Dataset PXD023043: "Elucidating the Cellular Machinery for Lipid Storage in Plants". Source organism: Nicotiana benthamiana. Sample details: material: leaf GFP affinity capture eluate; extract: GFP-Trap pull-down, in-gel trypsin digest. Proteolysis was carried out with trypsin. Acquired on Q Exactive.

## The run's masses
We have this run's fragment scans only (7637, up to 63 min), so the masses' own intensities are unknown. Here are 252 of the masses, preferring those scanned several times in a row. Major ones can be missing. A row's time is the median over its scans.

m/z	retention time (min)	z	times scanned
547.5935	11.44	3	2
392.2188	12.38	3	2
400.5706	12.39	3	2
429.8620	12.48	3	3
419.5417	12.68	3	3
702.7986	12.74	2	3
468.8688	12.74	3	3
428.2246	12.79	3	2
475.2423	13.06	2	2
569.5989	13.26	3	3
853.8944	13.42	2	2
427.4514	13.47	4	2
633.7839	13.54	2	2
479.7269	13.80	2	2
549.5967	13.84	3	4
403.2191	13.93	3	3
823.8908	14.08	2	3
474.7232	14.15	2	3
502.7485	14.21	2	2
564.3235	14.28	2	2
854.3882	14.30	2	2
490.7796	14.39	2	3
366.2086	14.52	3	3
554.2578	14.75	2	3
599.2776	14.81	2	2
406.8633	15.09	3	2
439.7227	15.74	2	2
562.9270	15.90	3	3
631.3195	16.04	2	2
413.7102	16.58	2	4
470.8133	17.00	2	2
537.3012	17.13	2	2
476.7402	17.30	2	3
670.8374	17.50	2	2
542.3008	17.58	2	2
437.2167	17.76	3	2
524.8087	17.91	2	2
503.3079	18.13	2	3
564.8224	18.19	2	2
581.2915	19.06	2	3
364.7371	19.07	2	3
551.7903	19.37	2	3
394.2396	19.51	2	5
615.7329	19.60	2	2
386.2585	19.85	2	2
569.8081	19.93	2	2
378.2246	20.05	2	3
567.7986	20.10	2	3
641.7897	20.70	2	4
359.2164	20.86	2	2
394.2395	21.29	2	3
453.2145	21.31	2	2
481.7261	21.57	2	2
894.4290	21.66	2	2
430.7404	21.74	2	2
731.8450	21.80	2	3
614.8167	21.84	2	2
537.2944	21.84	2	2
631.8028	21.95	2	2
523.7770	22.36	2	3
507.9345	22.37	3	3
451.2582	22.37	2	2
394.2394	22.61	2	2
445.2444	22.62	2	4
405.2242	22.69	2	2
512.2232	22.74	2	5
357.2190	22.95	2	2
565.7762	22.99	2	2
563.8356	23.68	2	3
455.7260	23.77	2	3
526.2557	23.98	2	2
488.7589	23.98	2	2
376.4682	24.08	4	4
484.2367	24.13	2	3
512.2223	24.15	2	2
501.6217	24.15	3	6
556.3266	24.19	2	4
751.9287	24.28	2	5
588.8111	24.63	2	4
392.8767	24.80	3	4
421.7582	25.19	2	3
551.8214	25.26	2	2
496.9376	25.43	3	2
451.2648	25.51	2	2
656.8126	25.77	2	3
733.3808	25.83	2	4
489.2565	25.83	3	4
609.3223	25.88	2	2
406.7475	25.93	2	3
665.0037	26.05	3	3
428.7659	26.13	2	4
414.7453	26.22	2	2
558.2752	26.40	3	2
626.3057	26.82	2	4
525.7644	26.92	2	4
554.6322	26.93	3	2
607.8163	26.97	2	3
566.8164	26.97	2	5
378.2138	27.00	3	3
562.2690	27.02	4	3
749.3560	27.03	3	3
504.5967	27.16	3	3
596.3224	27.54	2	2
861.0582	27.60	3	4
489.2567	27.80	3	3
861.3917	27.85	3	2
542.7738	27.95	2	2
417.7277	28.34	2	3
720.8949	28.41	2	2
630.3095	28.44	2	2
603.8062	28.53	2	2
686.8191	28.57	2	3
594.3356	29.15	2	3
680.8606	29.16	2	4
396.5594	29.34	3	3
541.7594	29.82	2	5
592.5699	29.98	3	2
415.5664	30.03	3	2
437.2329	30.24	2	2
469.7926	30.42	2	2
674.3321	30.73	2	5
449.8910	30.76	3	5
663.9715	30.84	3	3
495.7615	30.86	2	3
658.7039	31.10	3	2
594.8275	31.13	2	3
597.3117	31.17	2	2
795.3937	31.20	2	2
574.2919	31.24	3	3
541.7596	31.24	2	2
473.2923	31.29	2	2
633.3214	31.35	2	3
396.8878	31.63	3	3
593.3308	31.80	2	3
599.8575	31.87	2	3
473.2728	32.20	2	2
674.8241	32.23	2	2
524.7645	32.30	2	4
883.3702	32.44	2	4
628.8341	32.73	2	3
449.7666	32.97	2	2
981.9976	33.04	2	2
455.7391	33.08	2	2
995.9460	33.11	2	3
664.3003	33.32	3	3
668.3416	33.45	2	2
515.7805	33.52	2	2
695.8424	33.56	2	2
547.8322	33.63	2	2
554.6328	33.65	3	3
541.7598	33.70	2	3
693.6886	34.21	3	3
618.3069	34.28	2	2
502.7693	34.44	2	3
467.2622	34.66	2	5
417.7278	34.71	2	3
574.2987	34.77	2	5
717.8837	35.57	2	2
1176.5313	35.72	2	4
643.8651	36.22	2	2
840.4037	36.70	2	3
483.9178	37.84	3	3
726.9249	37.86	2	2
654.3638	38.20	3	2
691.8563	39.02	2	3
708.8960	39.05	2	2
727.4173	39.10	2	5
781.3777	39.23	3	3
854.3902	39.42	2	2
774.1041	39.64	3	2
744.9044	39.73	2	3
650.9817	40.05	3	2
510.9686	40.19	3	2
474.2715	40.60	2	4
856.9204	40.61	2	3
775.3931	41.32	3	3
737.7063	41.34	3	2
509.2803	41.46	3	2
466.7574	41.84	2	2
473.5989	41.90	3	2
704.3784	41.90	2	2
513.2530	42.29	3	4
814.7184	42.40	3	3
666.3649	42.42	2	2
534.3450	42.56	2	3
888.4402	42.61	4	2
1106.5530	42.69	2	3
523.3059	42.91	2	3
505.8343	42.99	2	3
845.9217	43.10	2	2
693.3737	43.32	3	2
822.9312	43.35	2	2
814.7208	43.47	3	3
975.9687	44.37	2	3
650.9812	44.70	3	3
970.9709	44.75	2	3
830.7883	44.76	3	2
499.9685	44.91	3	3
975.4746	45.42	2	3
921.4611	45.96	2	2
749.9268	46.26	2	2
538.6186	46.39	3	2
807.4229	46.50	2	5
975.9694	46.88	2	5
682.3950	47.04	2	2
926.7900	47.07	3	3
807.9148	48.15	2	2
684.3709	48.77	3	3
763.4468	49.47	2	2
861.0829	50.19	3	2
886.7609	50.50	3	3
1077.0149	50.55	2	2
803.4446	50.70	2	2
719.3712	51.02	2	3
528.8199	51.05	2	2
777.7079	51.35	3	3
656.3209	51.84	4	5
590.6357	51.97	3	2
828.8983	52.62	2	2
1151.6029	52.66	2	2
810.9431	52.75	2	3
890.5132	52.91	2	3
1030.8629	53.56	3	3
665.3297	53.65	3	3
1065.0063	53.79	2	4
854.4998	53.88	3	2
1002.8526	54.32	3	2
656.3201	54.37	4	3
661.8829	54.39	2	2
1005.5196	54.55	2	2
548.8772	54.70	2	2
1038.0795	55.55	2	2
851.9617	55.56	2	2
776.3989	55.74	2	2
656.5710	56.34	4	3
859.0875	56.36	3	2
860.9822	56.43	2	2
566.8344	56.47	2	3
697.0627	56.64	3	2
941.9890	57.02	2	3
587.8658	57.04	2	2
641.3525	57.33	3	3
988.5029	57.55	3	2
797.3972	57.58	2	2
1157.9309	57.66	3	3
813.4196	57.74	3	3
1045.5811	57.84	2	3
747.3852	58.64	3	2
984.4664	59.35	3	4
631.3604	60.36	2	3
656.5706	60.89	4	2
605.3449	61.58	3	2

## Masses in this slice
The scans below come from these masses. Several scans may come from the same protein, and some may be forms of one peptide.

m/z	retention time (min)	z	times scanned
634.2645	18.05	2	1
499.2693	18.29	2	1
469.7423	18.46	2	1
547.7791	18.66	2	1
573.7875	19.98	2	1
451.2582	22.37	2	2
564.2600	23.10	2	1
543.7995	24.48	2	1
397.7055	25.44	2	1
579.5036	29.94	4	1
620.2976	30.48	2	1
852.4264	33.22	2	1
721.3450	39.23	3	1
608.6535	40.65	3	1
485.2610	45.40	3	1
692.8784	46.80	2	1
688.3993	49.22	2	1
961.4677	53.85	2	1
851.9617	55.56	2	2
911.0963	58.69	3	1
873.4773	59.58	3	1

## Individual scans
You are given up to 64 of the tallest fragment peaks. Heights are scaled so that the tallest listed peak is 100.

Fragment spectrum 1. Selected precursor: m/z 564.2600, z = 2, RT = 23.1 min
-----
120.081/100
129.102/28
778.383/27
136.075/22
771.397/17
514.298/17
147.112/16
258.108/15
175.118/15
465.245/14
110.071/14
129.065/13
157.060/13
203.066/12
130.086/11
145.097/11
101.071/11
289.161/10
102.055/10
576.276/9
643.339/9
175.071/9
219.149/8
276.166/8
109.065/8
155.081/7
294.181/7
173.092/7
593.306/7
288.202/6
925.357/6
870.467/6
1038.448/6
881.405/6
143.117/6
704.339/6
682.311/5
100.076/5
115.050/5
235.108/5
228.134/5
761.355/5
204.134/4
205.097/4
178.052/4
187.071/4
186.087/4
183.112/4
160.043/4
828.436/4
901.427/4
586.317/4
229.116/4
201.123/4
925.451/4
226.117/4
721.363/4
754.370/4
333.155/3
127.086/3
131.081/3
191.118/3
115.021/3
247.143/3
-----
Matches:
- SDFGQQGNFK: 0.99
Matched peaks:
Imm-Q: 101.07
Imm-F: 120.08
y1-H2O+: 129.10
y1-NH3+: 130.09
y1+: 147.11
a2+: 175.07
b2+: 203.07
y2+: 294.18
int(FGQ): 333.16
y4+: 465.25
y5-NH3+: 576.28
y5+: 593.31
y6-NH3+: 704.34
y6+: 721.36
y7-NH3+: 761.36
y7+: 778.38
y8+: 925.45

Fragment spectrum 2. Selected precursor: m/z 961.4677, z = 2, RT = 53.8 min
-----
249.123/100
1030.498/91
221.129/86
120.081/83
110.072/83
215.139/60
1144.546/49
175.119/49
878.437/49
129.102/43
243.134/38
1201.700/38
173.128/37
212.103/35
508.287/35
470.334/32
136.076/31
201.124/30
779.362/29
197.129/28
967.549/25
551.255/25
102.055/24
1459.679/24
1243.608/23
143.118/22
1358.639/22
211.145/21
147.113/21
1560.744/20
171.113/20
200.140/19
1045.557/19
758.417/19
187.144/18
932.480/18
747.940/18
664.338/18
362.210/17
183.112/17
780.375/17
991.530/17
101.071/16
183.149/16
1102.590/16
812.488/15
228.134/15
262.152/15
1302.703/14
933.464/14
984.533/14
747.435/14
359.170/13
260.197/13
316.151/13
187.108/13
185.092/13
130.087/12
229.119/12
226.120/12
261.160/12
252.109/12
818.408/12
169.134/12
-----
Matches:
- TFITTDVNPYFDSFVR: 0.99
Matched peaks:
Imm-F: 120.08
Imm-Y: 136.08
y1+: 175.12
a2+: 221.13
b2+: 249.12
int(TDV): 316.15
b3+: 362.21
y4+: 508.29
y8+: 1030.50
y9+: 1144.55
y10+: 1243.61
y11+: 1358.64
y12+: 1459.68
y13+: 1560.74

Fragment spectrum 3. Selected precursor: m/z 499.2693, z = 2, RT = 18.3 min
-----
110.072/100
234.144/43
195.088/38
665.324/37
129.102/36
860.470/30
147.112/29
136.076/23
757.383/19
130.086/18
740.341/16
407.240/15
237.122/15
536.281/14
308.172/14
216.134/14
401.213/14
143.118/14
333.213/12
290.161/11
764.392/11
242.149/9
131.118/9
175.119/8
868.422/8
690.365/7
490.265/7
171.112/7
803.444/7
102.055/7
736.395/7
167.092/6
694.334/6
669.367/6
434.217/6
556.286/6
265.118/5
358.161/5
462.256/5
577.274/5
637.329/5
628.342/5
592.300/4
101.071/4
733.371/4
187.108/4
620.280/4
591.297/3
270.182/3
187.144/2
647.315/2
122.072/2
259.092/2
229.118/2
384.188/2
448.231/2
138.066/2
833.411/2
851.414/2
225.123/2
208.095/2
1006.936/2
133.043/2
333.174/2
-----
Matches:
- HGLVEEVSK: 0.99
Matched peaks:
Imm-E: 102.06
Imm-H: 110.07
y1-H2O+: 129.10
y1-NH3+: 130.09
int(GL-CO): 143.12
y1+: 147.11
a2+: 167.09
int(GL): 171.11
int(VS): 187.11
b2+: 195.09
y2-H2O+: 216.13
int(VE): 229.12
y2+: 234.14
int(EE): 259.09
int(GLV): 270.18
b3-H2O+: 290.16
b3+: 308.17
y3+: 333.21
int(VEE): 358.16
b4+: 407.24
y4+: 462.26
precursor-H2O++: 490.27
b5+: 536.28
y5+: 591.30
a6+: 637.33
b6-H2O+: 647.32
b6+: 665.32
y6+: 690.37
a7+: 736.40
b7+: 764.39
y7+: 803.44
b8-H2O+: 833.41
y8+: 860.47

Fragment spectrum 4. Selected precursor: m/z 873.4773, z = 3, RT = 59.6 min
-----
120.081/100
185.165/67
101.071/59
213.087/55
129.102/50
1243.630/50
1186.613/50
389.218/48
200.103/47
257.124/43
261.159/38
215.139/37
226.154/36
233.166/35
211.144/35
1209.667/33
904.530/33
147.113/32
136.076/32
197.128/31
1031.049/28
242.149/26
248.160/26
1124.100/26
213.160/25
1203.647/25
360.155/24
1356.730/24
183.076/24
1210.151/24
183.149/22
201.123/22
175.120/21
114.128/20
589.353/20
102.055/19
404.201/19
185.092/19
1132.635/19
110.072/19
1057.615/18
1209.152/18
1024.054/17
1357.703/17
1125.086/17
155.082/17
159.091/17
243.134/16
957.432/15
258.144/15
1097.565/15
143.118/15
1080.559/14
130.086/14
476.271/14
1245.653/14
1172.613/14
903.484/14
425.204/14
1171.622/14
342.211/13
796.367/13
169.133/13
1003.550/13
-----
Matches:
- VIPDFPKPGIM(+15.99)FQDITTLLLDTK: 0.90
Matched peaks:
Imm-Q: 101.07
Imm-F: 120.08
y1-H2O+: 129.10
y1-NH3+: 130.09
y1+: 147.11
a2+: 185.17
b2+: 213.16
y2+: 248.16
int(PDF): 360.16
y4+: 476.27
y5+: 589.35
y8+: 904.53
y18++: 1024.05
y10+: 1132.64
y21++: 1203.65

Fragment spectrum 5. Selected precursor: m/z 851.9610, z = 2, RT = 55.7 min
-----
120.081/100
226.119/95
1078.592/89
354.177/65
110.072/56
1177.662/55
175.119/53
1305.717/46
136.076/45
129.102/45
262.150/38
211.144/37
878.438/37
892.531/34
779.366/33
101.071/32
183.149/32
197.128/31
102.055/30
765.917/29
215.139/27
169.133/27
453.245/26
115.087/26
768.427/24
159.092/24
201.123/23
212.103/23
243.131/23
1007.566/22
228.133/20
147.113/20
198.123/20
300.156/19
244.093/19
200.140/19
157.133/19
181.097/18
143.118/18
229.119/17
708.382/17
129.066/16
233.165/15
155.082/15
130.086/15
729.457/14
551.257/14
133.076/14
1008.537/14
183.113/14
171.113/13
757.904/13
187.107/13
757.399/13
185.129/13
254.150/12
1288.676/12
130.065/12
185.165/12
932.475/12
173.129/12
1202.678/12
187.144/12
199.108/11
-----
Matches:
- ATPQQVADYTLNLLR: 0.99
Matched peaks:
Imm-Q: 101.07
Imm-Y: 136.08
b2-H2O+: 155.08
y1+: 175.12
int(PQQ): 354.18
int(PQQV): 453.25
y12-H2O++: 708.38
y6+: 729.46
y13-NH3++: 757.40
y13-NH3++ isotope: 757.90
y13++: 765.92
y7+: 892.53
y8+: 1007.57
y9+: 1078.59
y10+: 1177.66
y11-NH3+: 1288.68
y11+: 1305.72

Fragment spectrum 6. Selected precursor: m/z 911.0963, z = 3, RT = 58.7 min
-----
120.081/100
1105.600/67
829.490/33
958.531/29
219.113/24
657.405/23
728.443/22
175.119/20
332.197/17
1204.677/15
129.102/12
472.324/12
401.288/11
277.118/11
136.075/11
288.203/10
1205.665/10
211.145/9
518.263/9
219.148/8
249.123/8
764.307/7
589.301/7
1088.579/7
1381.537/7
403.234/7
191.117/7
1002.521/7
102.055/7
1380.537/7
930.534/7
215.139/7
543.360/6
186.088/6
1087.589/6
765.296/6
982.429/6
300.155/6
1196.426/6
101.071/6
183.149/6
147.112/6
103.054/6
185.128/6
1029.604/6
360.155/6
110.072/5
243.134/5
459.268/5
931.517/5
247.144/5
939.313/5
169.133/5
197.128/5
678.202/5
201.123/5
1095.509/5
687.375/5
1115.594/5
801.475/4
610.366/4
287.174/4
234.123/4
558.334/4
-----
Matches:
- FALADAGDGM(+15.99)DDANFVFETANAAILR: 0.99
Matched peaks:
Imm-E: 102.06
Imm-F: 120.08
y1+: 175.12
int(AL): 185.13
int(AN): 186.09
a2+: 191.12
b2+: 219.11
int(FV-CO): 219.15
int(FV): 247.14
int(FE-CO): 249.12
int(FE): 277.12
y2+: 288.20
int(LAD): 300.16
b3+: 332.20
y3+: 401.29
b4+: 403.23
y4+: 472.32
b5+: 518.26
y5+: 543.36
b6+: 589.30
y6+: 657.41
y7+: 728.44
y8+: 829.49
y9+: 958.53
y10-H2O+: 1087.59
y10-NH3+: 1088.58
y10+: 1105.60
y11+: 1204.68
b14+: 1380.54
b14+ isotope: 1381.54

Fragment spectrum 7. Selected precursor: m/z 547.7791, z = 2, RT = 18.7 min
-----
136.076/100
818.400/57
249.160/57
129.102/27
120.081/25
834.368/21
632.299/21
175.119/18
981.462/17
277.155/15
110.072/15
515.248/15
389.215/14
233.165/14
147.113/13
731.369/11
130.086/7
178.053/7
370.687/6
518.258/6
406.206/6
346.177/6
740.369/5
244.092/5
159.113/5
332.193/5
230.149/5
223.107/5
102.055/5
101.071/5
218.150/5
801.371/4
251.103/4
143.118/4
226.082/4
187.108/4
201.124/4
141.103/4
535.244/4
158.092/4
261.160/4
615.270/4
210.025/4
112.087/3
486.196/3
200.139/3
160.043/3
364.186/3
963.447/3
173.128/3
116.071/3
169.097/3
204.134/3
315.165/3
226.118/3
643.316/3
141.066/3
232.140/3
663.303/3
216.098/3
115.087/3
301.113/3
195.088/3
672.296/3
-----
Matches:
- IYSVNEGNAK: 0.99
Matched peaks:
Imm-E: 102.06
y1-H2O+: 129.10
y1-NH3+: 130.09
Imm-Y: 136.08
y1+: 147.11
int(SV-CO): 159.11
int(SV-H2O): 169.10
int(SV): 187.11
y2-H2O+: 200.14
y2-NH3+: 201.12
int(NE-CO): 216.10
y2+: 218.15
int(YS-CO): 223.11
int(NE-H2O): 226.08
int(NE): 244.09
a2+: 249.16
int(YS): 251.10
b2+: 277.16
int(NEG): 301.11
y3-NH3+: 315.17
y3+: 332.19
b3-H2O+: 346.18
b3+: 364.19
y4+: 389.22
y5+: 518.26
y6-NH3+: 615.27
y6+: 632.30
y7+: 731.37
y8-NH3+: 801.37
y8+: 818.40
y9-H2O+: 963.45
y9+: 981.46

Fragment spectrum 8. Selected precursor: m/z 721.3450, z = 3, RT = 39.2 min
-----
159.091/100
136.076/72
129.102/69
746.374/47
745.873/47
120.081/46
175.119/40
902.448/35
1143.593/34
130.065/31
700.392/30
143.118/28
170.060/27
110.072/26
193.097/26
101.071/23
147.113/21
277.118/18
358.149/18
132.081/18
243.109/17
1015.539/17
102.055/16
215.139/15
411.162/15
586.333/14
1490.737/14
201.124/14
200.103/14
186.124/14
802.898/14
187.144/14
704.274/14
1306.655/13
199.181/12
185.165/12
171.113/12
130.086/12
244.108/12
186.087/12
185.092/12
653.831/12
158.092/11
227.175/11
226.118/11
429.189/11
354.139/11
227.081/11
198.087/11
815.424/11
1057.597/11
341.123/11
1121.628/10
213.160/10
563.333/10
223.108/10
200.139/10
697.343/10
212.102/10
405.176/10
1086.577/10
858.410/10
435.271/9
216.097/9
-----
Matches: no peptide assigned

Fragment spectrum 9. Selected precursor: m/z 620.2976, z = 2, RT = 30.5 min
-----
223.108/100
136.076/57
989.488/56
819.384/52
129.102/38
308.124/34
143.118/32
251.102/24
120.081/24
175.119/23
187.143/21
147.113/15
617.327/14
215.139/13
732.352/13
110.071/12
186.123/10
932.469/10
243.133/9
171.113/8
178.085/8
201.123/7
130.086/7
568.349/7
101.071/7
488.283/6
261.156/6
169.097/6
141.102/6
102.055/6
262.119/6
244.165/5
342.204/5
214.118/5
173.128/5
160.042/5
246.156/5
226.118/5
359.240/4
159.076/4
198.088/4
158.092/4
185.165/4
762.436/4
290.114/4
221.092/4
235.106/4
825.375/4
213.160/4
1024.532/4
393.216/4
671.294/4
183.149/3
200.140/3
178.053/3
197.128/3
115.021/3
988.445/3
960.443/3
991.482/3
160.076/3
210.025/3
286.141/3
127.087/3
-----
Matches:
- SYGLSDEEIAR: 0.99
Matched peaks:
Imm-E: 102.06
Imm-Y: 136.08
int(GL-CO): 143.12
y1-NH3+: 158.09
int(GL): 171.11
int(LS-CO): 173.13
y1+: 175.12
int(LS): 201.12
int(EI-CO): 215.14
int(YG): 221.09
a2+: 223.11
int(EI): 243.13
y2+: 246.16
b2+: 251.10
b3-H2O+: 290.11
b3+: 308.12
y3+: 359.24
y4+: 488.28
y5+: 617.33
y6+: 732.35
y7+: 819.38
y8+: 932.47
y9+: 989.49

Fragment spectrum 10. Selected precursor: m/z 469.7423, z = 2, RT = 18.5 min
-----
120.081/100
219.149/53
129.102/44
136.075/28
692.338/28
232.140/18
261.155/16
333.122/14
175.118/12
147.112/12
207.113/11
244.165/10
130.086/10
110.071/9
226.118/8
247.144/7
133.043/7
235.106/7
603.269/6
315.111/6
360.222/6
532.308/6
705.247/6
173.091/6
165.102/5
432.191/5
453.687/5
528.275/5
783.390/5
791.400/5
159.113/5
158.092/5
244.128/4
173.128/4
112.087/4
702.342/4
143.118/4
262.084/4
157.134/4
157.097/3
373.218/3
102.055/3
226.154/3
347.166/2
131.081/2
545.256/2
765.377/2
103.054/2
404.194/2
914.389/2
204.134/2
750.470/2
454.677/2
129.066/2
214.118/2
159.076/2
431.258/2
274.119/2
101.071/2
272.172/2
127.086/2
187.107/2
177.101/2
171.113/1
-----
Matches:
- FVC(+57.02)TAVNK: 0.99
Matched peaks:
Imm-F: 120.08
y1-H2O+: 129.10
y1-NH3+: 130.09
Imm-C(cam): 133.04
int(AV-CO): 143.12
y1+: 147.11
int(AV): 171.11
int(TA): 173.09
int(VN): 214.12
a2+: 219.15
y2-NH3+: 244.13
b2+: 247.14
y2+: 261.16
int(C(+57.02)T): 262.08
int(C(+57.02)TA-H2O): 315.11
int(C(+57.02)TA): 333.12
y3+: 360.22
y4+: 431.26
int(VC(+57.02)TA): 432.19
y5+: 532.31
y6+: 692.34
y7+: 791.40

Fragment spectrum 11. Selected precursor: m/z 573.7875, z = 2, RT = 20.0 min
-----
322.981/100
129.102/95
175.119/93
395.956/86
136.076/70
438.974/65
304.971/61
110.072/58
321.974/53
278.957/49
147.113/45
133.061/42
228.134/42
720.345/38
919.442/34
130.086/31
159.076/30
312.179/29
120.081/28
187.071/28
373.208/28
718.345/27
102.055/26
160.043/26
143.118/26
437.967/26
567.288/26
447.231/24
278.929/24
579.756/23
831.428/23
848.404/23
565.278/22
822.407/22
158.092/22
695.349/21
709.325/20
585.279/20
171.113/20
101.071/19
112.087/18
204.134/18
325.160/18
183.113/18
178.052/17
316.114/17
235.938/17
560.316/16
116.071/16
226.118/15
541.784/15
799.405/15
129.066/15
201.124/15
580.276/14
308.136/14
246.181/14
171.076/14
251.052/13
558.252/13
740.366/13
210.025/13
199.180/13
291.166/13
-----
Matches:
- GAVAQC(+57.02)ISANR: 0.99
Matched peaks:
a2+: 101.07
Imm-R-NH3: 112.09
b2+: 129.07
y1-NH3+: 158.09
y1+: 175.12
b3+: 228.13
y4+: 447.23
y5+: 560.32
precursor-NH3++: 565.28
y6+: 720.35
y7+: 848.40
y8+: 919.44

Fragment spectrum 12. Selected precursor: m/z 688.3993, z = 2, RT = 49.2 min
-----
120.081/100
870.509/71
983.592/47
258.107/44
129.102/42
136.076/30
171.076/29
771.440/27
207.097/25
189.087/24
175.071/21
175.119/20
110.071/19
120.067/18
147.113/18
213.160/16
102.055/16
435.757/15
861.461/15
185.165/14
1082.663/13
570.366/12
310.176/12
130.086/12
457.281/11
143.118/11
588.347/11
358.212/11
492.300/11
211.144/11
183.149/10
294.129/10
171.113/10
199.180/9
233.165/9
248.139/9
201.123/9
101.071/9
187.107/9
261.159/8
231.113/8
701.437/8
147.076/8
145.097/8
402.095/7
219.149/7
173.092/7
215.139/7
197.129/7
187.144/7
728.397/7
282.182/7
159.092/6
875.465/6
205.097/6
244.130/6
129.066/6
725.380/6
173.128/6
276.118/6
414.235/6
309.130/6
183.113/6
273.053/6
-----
Matches:
- LGDKPLFVLVSST: 0.90
Matched peaks:
y1-H2O+: 102.06
y1+: 120.07
Imm-F: 120.08
a2+: 143.12
int(SS-CO): 147.08
b2+: 171.11
int(SS): 175.07
int(PL-CO): 183.15
int(VL-CO): 185.17
int(VS): 187.11
y2-H2O+: 189.09
y2+: 207.10
int(PL): 211.14
int(VL): 213.16
int(LF-CO): 233.17
int(DK): 244.13
int(LF): 261.16
y3-H2O+: 276.12
y3+: 294.13
int(PLF): 358.21
b4+: 414.24
b8++: 435.76
int(PLFV): 457.28
b9++: 492.30
int(PLFVL): 570.37
b7+: 771.44
b8+: 870.51
b9+: 983.59
b10+: 1082.66

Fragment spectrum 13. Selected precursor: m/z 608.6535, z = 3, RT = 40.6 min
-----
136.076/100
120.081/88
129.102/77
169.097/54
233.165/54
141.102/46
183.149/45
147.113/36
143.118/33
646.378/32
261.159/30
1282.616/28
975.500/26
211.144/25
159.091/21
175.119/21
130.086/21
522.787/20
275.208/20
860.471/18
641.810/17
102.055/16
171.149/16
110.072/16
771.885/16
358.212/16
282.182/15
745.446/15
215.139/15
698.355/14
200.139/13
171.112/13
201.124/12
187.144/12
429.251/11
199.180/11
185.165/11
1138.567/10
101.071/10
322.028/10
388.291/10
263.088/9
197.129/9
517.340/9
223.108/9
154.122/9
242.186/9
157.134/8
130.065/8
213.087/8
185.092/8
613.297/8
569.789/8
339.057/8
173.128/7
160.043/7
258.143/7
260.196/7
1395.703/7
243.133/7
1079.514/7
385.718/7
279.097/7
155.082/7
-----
Matches:
- APIFLGSYDDVEEIKK: 0.99
Matched peaks:
Imm-E: 102.06
Imm-F: 120.08
y1-H2O+: 129.10
y1-NH3+: 130.09
Imm-Y: 136.08
a2+: 141.10
int(LG-CO): 143.12
y1+: 147.11
b2+: 169.10
int(LG): 171.11
int(PI-CO): 183.15
int(PI): 211.14
int(EI-CO): 215.14
int(IF-CO): 233.17
int(IK): 242.19
int(EI): 243.13
int(LGS): 258.14
int(IF): 261.16
y2+: 275.21
int(YD): 279.10
b3+: 282.18
int(PIF): 358.21
y3+: 388.29
b4+: 429.25
y4+: 517.34
y9++: 569.79
y10++: 613.30
y11++: 641.81
y5+: 646.38
y12++: 698.36
y6+: 745.45
y13++: 771.89
y7+: 860.47
y8+: 975.50
b10+: 1079.51
y9+: 1138.57
y11+: 1282.62
y12+: 1395.70

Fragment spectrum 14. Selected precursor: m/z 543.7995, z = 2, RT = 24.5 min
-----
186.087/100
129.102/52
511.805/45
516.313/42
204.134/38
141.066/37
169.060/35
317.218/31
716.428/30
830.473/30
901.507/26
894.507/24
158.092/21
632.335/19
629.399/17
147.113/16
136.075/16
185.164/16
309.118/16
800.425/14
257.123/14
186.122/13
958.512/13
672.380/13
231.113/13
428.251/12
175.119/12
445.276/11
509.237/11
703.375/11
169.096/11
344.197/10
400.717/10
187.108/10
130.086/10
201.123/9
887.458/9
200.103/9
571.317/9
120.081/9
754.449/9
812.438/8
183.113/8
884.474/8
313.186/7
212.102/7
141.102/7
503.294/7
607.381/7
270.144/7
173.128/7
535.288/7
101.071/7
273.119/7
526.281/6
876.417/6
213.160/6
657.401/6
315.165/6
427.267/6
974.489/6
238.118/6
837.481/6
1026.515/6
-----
Matches:
- ANANSLAQLGK: 0.99
Matched peaks:
Imm-Q: 101.07
y1-H2O+: 129.10
y1-NH3+: 130.09
y1+: 147.11
a2+: 158.09
b2-NH3+: 169.06
int(SL-CO): 173.13
int(SL-H2O): 183.11
b2+: 186.09
y2-H2O+: 186.12
y2-NH3+: 187.11
int(AQ): 200.10
int(SL): 201.12
y2+: 204.13
b3+: 257.12
int(ANS): 273.12
int(LAQ): 313.19
int(NSL): 315.17
y3+: 317.22
y4-H2O+: 427.27
y4-NH3+: 428.25
y4+: 445.28
y5+: 516.31
precursor-NH3++: 535.29
y6+: 629.40
y7+: 716.43
y8+: 830.47
y9-NH3+: 884.47
y9+: 901.51

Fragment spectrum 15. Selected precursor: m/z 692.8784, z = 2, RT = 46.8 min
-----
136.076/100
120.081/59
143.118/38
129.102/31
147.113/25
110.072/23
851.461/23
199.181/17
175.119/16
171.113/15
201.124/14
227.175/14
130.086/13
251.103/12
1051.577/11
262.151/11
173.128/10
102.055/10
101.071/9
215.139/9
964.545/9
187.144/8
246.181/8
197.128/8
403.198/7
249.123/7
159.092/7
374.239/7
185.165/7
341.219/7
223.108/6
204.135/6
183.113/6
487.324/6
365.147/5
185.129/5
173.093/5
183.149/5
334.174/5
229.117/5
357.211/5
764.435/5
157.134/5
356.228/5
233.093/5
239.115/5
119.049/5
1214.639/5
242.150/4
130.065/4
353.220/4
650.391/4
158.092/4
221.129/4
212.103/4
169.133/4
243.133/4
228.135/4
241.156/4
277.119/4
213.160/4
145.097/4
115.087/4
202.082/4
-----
Matches:
- GIYSLSNYLQVK: 0.99
Matched peaks:
Imm-Q: 101.07
y1-H2O+: 129.10
y1-NH3+: 130.09
Imm-Y: 136.08
a2+: 143.12
y1+: 147.11
b2+: 171.11
int(SL-CO): 173.13
int(SL-H2O): 183.11
int(SL): 201.12
int(SN): 202.08
int(YS-CO): 223.11
int(QV): 228.14
int(YS-H2O): 233.09
int(LQ): 242.15
y2+: 246.18
int(YS): 251.10
b3+: 334.17
int(LQV): 341.22
y3-H2O+: 356.23
y3-NH3+: 357.21
int(SNY): 365.15
y3+: 374.24
b4-H2O+: 403.20
y4+: 487.32
y5+: 650.39
y6+: 764.44
y7+: 851.46
y8+: 964.55
y9+: 1051.58
y10+: 1214.64

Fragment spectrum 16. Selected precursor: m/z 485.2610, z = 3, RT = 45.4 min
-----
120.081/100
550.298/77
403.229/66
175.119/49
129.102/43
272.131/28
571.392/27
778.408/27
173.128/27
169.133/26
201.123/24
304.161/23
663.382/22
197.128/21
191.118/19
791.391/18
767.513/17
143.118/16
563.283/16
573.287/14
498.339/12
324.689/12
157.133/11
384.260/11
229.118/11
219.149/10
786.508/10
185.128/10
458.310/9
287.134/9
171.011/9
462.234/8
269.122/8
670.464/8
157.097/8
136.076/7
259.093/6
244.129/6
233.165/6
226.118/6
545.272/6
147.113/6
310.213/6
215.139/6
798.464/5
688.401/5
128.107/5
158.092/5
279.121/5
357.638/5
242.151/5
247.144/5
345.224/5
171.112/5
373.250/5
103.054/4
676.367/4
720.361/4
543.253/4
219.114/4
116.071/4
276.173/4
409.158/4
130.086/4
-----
Matches:
- AFKDTIDLFVER: 0.99
Matched peaks:
Imm-F: 120.08
y1-NH3+: 158.09
y1+: 175.12
a2+: 191.12
int(TI-H2O): 197.13
int(ID-CO): 201.12
int(TI): 215.14
b2+: 219.11
int(FV-CO): 219.15
int(ID): 229.12
int(KD): 244.13
int(FV): 247.14
int(FK): 276.17
y2-NH3+: 287.13
y2+: 304.16
y3+: 403.23
b4+: 462.23
b5-H2O+: 545.27
y4+: 550.30
b5+: 563.28
y5+: 663.38
b6+: 676.37
y6+: 778.41
b7+: 791.39

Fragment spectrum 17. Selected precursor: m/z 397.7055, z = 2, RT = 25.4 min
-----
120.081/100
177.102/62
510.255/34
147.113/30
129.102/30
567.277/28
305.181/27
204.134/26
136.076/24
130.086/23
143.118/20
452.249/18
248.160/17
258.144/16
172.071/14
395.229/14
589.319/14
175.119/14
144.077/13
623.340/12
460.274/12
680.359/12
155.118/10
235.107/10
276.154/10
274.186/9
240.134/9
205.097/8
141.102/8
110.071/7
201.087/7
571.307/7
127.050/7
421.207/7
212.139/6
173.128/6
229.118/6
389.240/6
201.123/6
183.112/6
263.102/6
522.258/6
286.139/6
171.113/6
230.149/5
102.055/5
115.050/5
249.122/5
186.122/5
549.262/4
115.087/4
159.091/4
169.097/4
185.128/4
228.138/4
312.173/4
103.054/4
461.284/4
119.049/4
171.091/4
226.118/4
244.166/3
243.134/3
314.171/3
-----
Matches: unidentified

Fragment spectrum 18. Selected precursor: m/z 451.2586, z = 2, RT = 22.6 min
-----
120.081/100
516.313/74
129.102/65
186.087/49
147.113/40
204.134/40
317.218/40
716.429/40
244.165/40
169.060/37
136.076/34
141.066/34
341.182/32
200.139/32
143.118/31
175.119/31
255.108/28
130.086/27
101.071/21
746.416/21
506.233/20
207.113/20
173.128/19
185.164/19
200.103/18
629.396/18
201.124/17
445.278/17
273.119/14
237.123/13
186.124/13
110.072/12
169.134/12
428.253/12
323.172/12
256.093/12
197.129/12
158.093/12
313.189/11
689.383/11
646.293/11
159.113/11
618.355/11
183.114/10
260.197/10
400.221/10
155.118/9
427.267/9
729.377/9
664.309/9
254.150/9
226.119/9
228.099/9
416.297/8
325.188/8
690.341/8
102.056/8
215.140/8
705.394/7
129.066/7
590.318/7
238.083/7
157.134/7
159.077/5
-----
Against scan 14, the neutral mass is about 185.08 Da lighter. The peaks in common include scan 14's b2+, y1+, y2+, y3+, y4+, y5+, y6+ and y7+.
Matches:
- ANSLAQLGK: 0.99
Matched peaks:
Imm-Q: 101.07
y1-H2O+: 129.10
y1-NH3+: 130.09
y1+: 147.11
a2+: 158.09
b2-NH3+: 169.06
b2+: 186.09
y2-H2O+: 186.12
y2+: 204.13
b3-H2O+: 255.11
b3-NH3+: 256.09
b3+: 273.12
int(LAQ): 313.19
y3+: 317.22
int(SLAQ): 400.22
y4-H2O+: 427.27
y4-NH3+: 428.25
y4+: 445.28
y5+: 516.31
y6+: 629.40
y7+: 716.43

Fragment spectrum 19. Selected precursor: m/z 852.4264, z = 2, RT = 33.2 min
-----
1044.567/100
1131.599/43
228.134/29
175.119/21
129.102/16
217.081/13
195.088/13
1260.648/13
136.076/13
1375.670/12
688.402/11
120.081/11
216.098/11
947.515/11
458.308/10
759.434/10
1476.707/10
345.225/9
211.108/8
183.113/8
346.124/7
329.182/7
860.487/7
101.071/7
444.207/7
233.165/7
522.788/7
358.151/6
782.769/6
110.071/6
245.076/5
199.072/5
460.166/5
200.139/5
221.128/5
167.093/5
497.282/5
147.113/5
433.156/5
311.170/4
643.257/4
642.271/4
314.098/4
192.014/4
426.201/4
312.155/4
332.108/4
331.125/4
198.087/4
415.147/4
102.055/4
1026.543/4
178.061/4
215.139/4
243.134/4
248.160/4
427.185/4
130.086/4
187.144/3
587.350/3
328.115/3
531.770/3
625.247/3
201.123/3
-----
Matches:
- LNTDESPSTATELGIR: 0.99
Matched peaks:
Imm-E: 102.06
y1+: 175.12
int(NT-H2O): 198.09
int(TD-H2O): 199.07
a2+: 200.14
b2-NH3+: 211.11
int(EL-CO): 215.14
int(NT): 216.10
int(TD): 217.08
b2+: 228.13
int(EL): 243.13
int(DE): 245.08
b3-H2O+: 311.17
b3-NH3+: 312.16
int(DES-H2O): 314.10
int(TDE-H2O): 328.12
b3+: 329.18
int(NTD): 331.13
int(DES): 332.11
y3+: 345.23
int(TDE): 346.12
b4-H2O+: 426.20
b4-NH3+: 427.19
int(TDES): 433.16
b4+: 444.21
y4+: 458.31
int(NTDE): 460.17
y10++: 522.79
y5+: 587.35
b6-H2O+: 642.27
b6-NH3+: 643.26
y6+: 688.40
y7+: 759.43
y8+: 860.49
y9+: 947.52
y10+: 1044.57
y11+: 1131.60
y12+: 1260.65
y13+: 1375.67
y14+: 1476.71

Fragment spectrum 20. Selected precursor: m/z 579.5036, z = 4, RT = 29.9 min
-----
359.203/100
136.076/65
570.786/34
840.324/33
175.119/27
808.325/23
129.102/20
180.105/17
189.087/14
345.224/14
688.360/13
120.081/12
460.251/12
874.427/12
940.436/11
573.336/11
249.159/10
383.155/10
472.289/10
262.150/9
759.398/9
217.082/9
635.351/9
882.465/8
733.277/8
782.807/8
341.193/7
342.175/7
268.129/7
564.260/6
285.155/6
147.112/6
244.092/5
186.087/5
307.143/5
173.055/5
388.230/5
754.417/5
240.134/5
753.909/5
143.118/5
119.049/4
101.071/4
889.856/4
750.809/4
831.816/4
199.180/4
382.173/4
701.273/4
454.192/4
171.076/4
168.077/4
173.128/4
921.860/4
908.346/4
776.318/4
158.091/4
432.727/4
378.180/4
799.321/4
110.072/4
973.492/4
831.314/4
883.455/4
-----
Matches: no reliable match

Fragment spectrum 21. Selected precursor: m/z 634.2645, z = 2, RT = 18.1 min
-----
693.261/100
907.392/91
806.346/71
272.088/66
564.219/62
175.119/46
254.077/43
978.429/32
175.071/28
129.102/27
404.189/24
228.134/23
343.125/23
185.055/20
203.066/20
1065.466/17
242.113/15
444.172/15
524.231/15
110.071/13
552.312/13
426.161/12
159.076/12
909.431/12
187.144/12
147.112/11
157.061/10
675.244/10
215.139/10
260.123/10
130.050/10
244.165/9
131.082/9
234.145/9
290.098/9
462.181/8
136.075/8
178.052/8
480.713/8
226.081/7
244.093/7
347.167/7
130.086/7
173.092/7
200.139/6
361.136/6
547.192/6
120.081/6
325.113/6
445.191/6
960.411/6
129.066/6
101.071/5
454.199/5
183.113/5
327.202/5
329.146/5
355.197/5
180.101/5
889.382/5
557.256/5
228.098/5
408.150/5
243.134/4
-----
Matches:
- DSSATLEC(+57.02)GGDR: 0.99
Matched peaks:
int(SA-CO): 131.08
int(SA): 159.08
int(AT): 173.09
a2+: 175.07
y1+: 175.12
b2-H2O+: 185.06
int(TL-CO): 187.14
b2+: 203.07
int(TL): 215.14
int(SAT-H2O): 242.11
int(LE): 243.13
int(SAT): 260.12
b3-H2O+: 272.09
b3+: 290.10
b4-H2O+: 343.13
y3+: 347.17
b4+: 361.14
y4+: 404.19
b5-H2O+: 444.17
y8-H2O++: 445.19
y8++: 454.20
b5+: 462.18
y9-H2O++: 480.71
y10-H2O++: 524.23
y5-NH3+: 547.19
b6-H2O+: 557.26
y5+: 564.22
y6-H2O+: 675.24
y6+: 693.26
y7+: 806.35
y8-H2O+: 889.38
y8+: 907.39
y9-H2O+: 960.41
y9+: 978.43
y10+: 1065.47

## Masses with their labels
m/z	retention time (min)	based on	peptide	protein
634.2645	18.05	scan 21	DSSATLEC(+57.02)GGDR	Aldehyde dehydrogenase family 2 member B4, mitochondrial isoform X1 (A0A1S3Z7K9)
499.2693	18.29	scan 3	HGLVEEVSK	Delta-aminolevulinic acid dehydratase (A0A1U7X7J1)
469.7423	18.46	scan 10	FVC(+57.02)TAVNK	Fructose-1,6-bisphosphatase, cytosolic (A0A1U7WBK6)
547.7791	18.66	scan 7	IYSVNEGNAK	Fructose-1,6-bisphosphatase, cytosolic (A0A1U7WBK6)
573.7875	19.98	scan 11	GAVAQC(+57.02)ISANR	LOW QUALITY PROTEIN: protein transport protein SEC31 homolog B-like (A0A1S3YC29)
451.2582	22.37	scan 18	ANSLAQLGK	Fructose-bisphosphate aldolase (A0A1U7VNL8)
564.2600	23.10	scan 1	SDFGQQGNFK	a variant or close relative of leucine--tRNA ligase (A0A1U7X3U9)
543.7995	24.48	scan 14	ANANSLAQLGK	a variant or close relative of Fructose-bisphosphate aldolase (A0A1U7VNL8)
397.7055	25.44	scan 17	unassigned	-
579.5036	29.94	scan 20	unassigned	-
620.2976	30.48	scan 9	SYGLSDEEIAR	leucine--tRNA ligase (A0A1U7X3U9)
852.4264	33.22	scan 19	LNTDESPSTATELGIR	Thioredoxin (A0A1U7XIN0)
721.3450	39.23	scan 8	unassigned	-
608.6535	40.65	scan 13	APIFLGSYDDVEEIKK	Fructose-1,6-bisphosphatase, cytosolic (A0A1U7WBK6)
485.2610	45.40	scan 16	AFKDTIDLFVER	a variant or close relative of adenine phosphoribosyltransferase (A0A1U7XJS6)
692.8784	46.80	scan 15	GIYSLSNYLQVK	Aldehyde dehydrogenase family 2 member B4, mitochondrial isoform X1 (A0A1S3Z7K9)
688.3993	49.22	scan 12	LGDKPLFVLVSST	adenine phosphoribosyltransferase (A0A1U7XJS6)
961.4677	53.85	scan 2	TFITTDVNPYFDSFVR	leucine--tRNA ligase (A0A1U7X3U9)
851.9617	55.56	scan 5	ATPQQVADYTLNLLR	a variant or close relative of Fructose-bisphosphate aldolase (A0A1U7VNL8)
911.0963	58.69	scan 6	FALADAGDGM(+15.99)DDANFVFETANAAILR	leucine--tRNA ligase (A0A1U7X3U9)
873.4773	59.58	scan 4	VIPDFPKPGIM(+15.99)FQDITTLLLDTK	adenine phosphoribosyltransferase (A0A1U7XJS6)

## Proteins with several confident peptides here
- Scans 1, 2, 6 and 9: 4 peptides of leucine--tRNA ligase (LOC104232788, A0A1U7X3U9, Nicotiana sylvestris) or of its close relatives.
- Scans 4, 12 and 16: 3 peptides of adenine phosphoribosyltransferase (LOC104235194, A0A1U7XJS6, Nicotiana sylvestris) or of its close relatives.
- Scans 5, 14 and 18: 3 peptides of Fructose-bisphosphate aldolase (LOC104217906, A0A1U7VNL8, Nicotiana sylvestris) or of its close relatives.
- Scans 7, 10 and 13: 3 peptides of Fructose-1,6-bisphosphatase, cytosolic (LOC104222116, A0A1U7WBK6, Nicotiana sylvestris). These scans cover residues 46-53, 211-220 and 317-332 of its 340 residues.
- Scans 15 and 21: 2 peptides of Aldehyde dehydrogenase family 2 member B4, mitochondrial isoform X1 (LOC107783944, A0A1S3Z7K9, Nicotiana tabacum). These scans cover residues 397-408 and 513-524 of its 536 residues.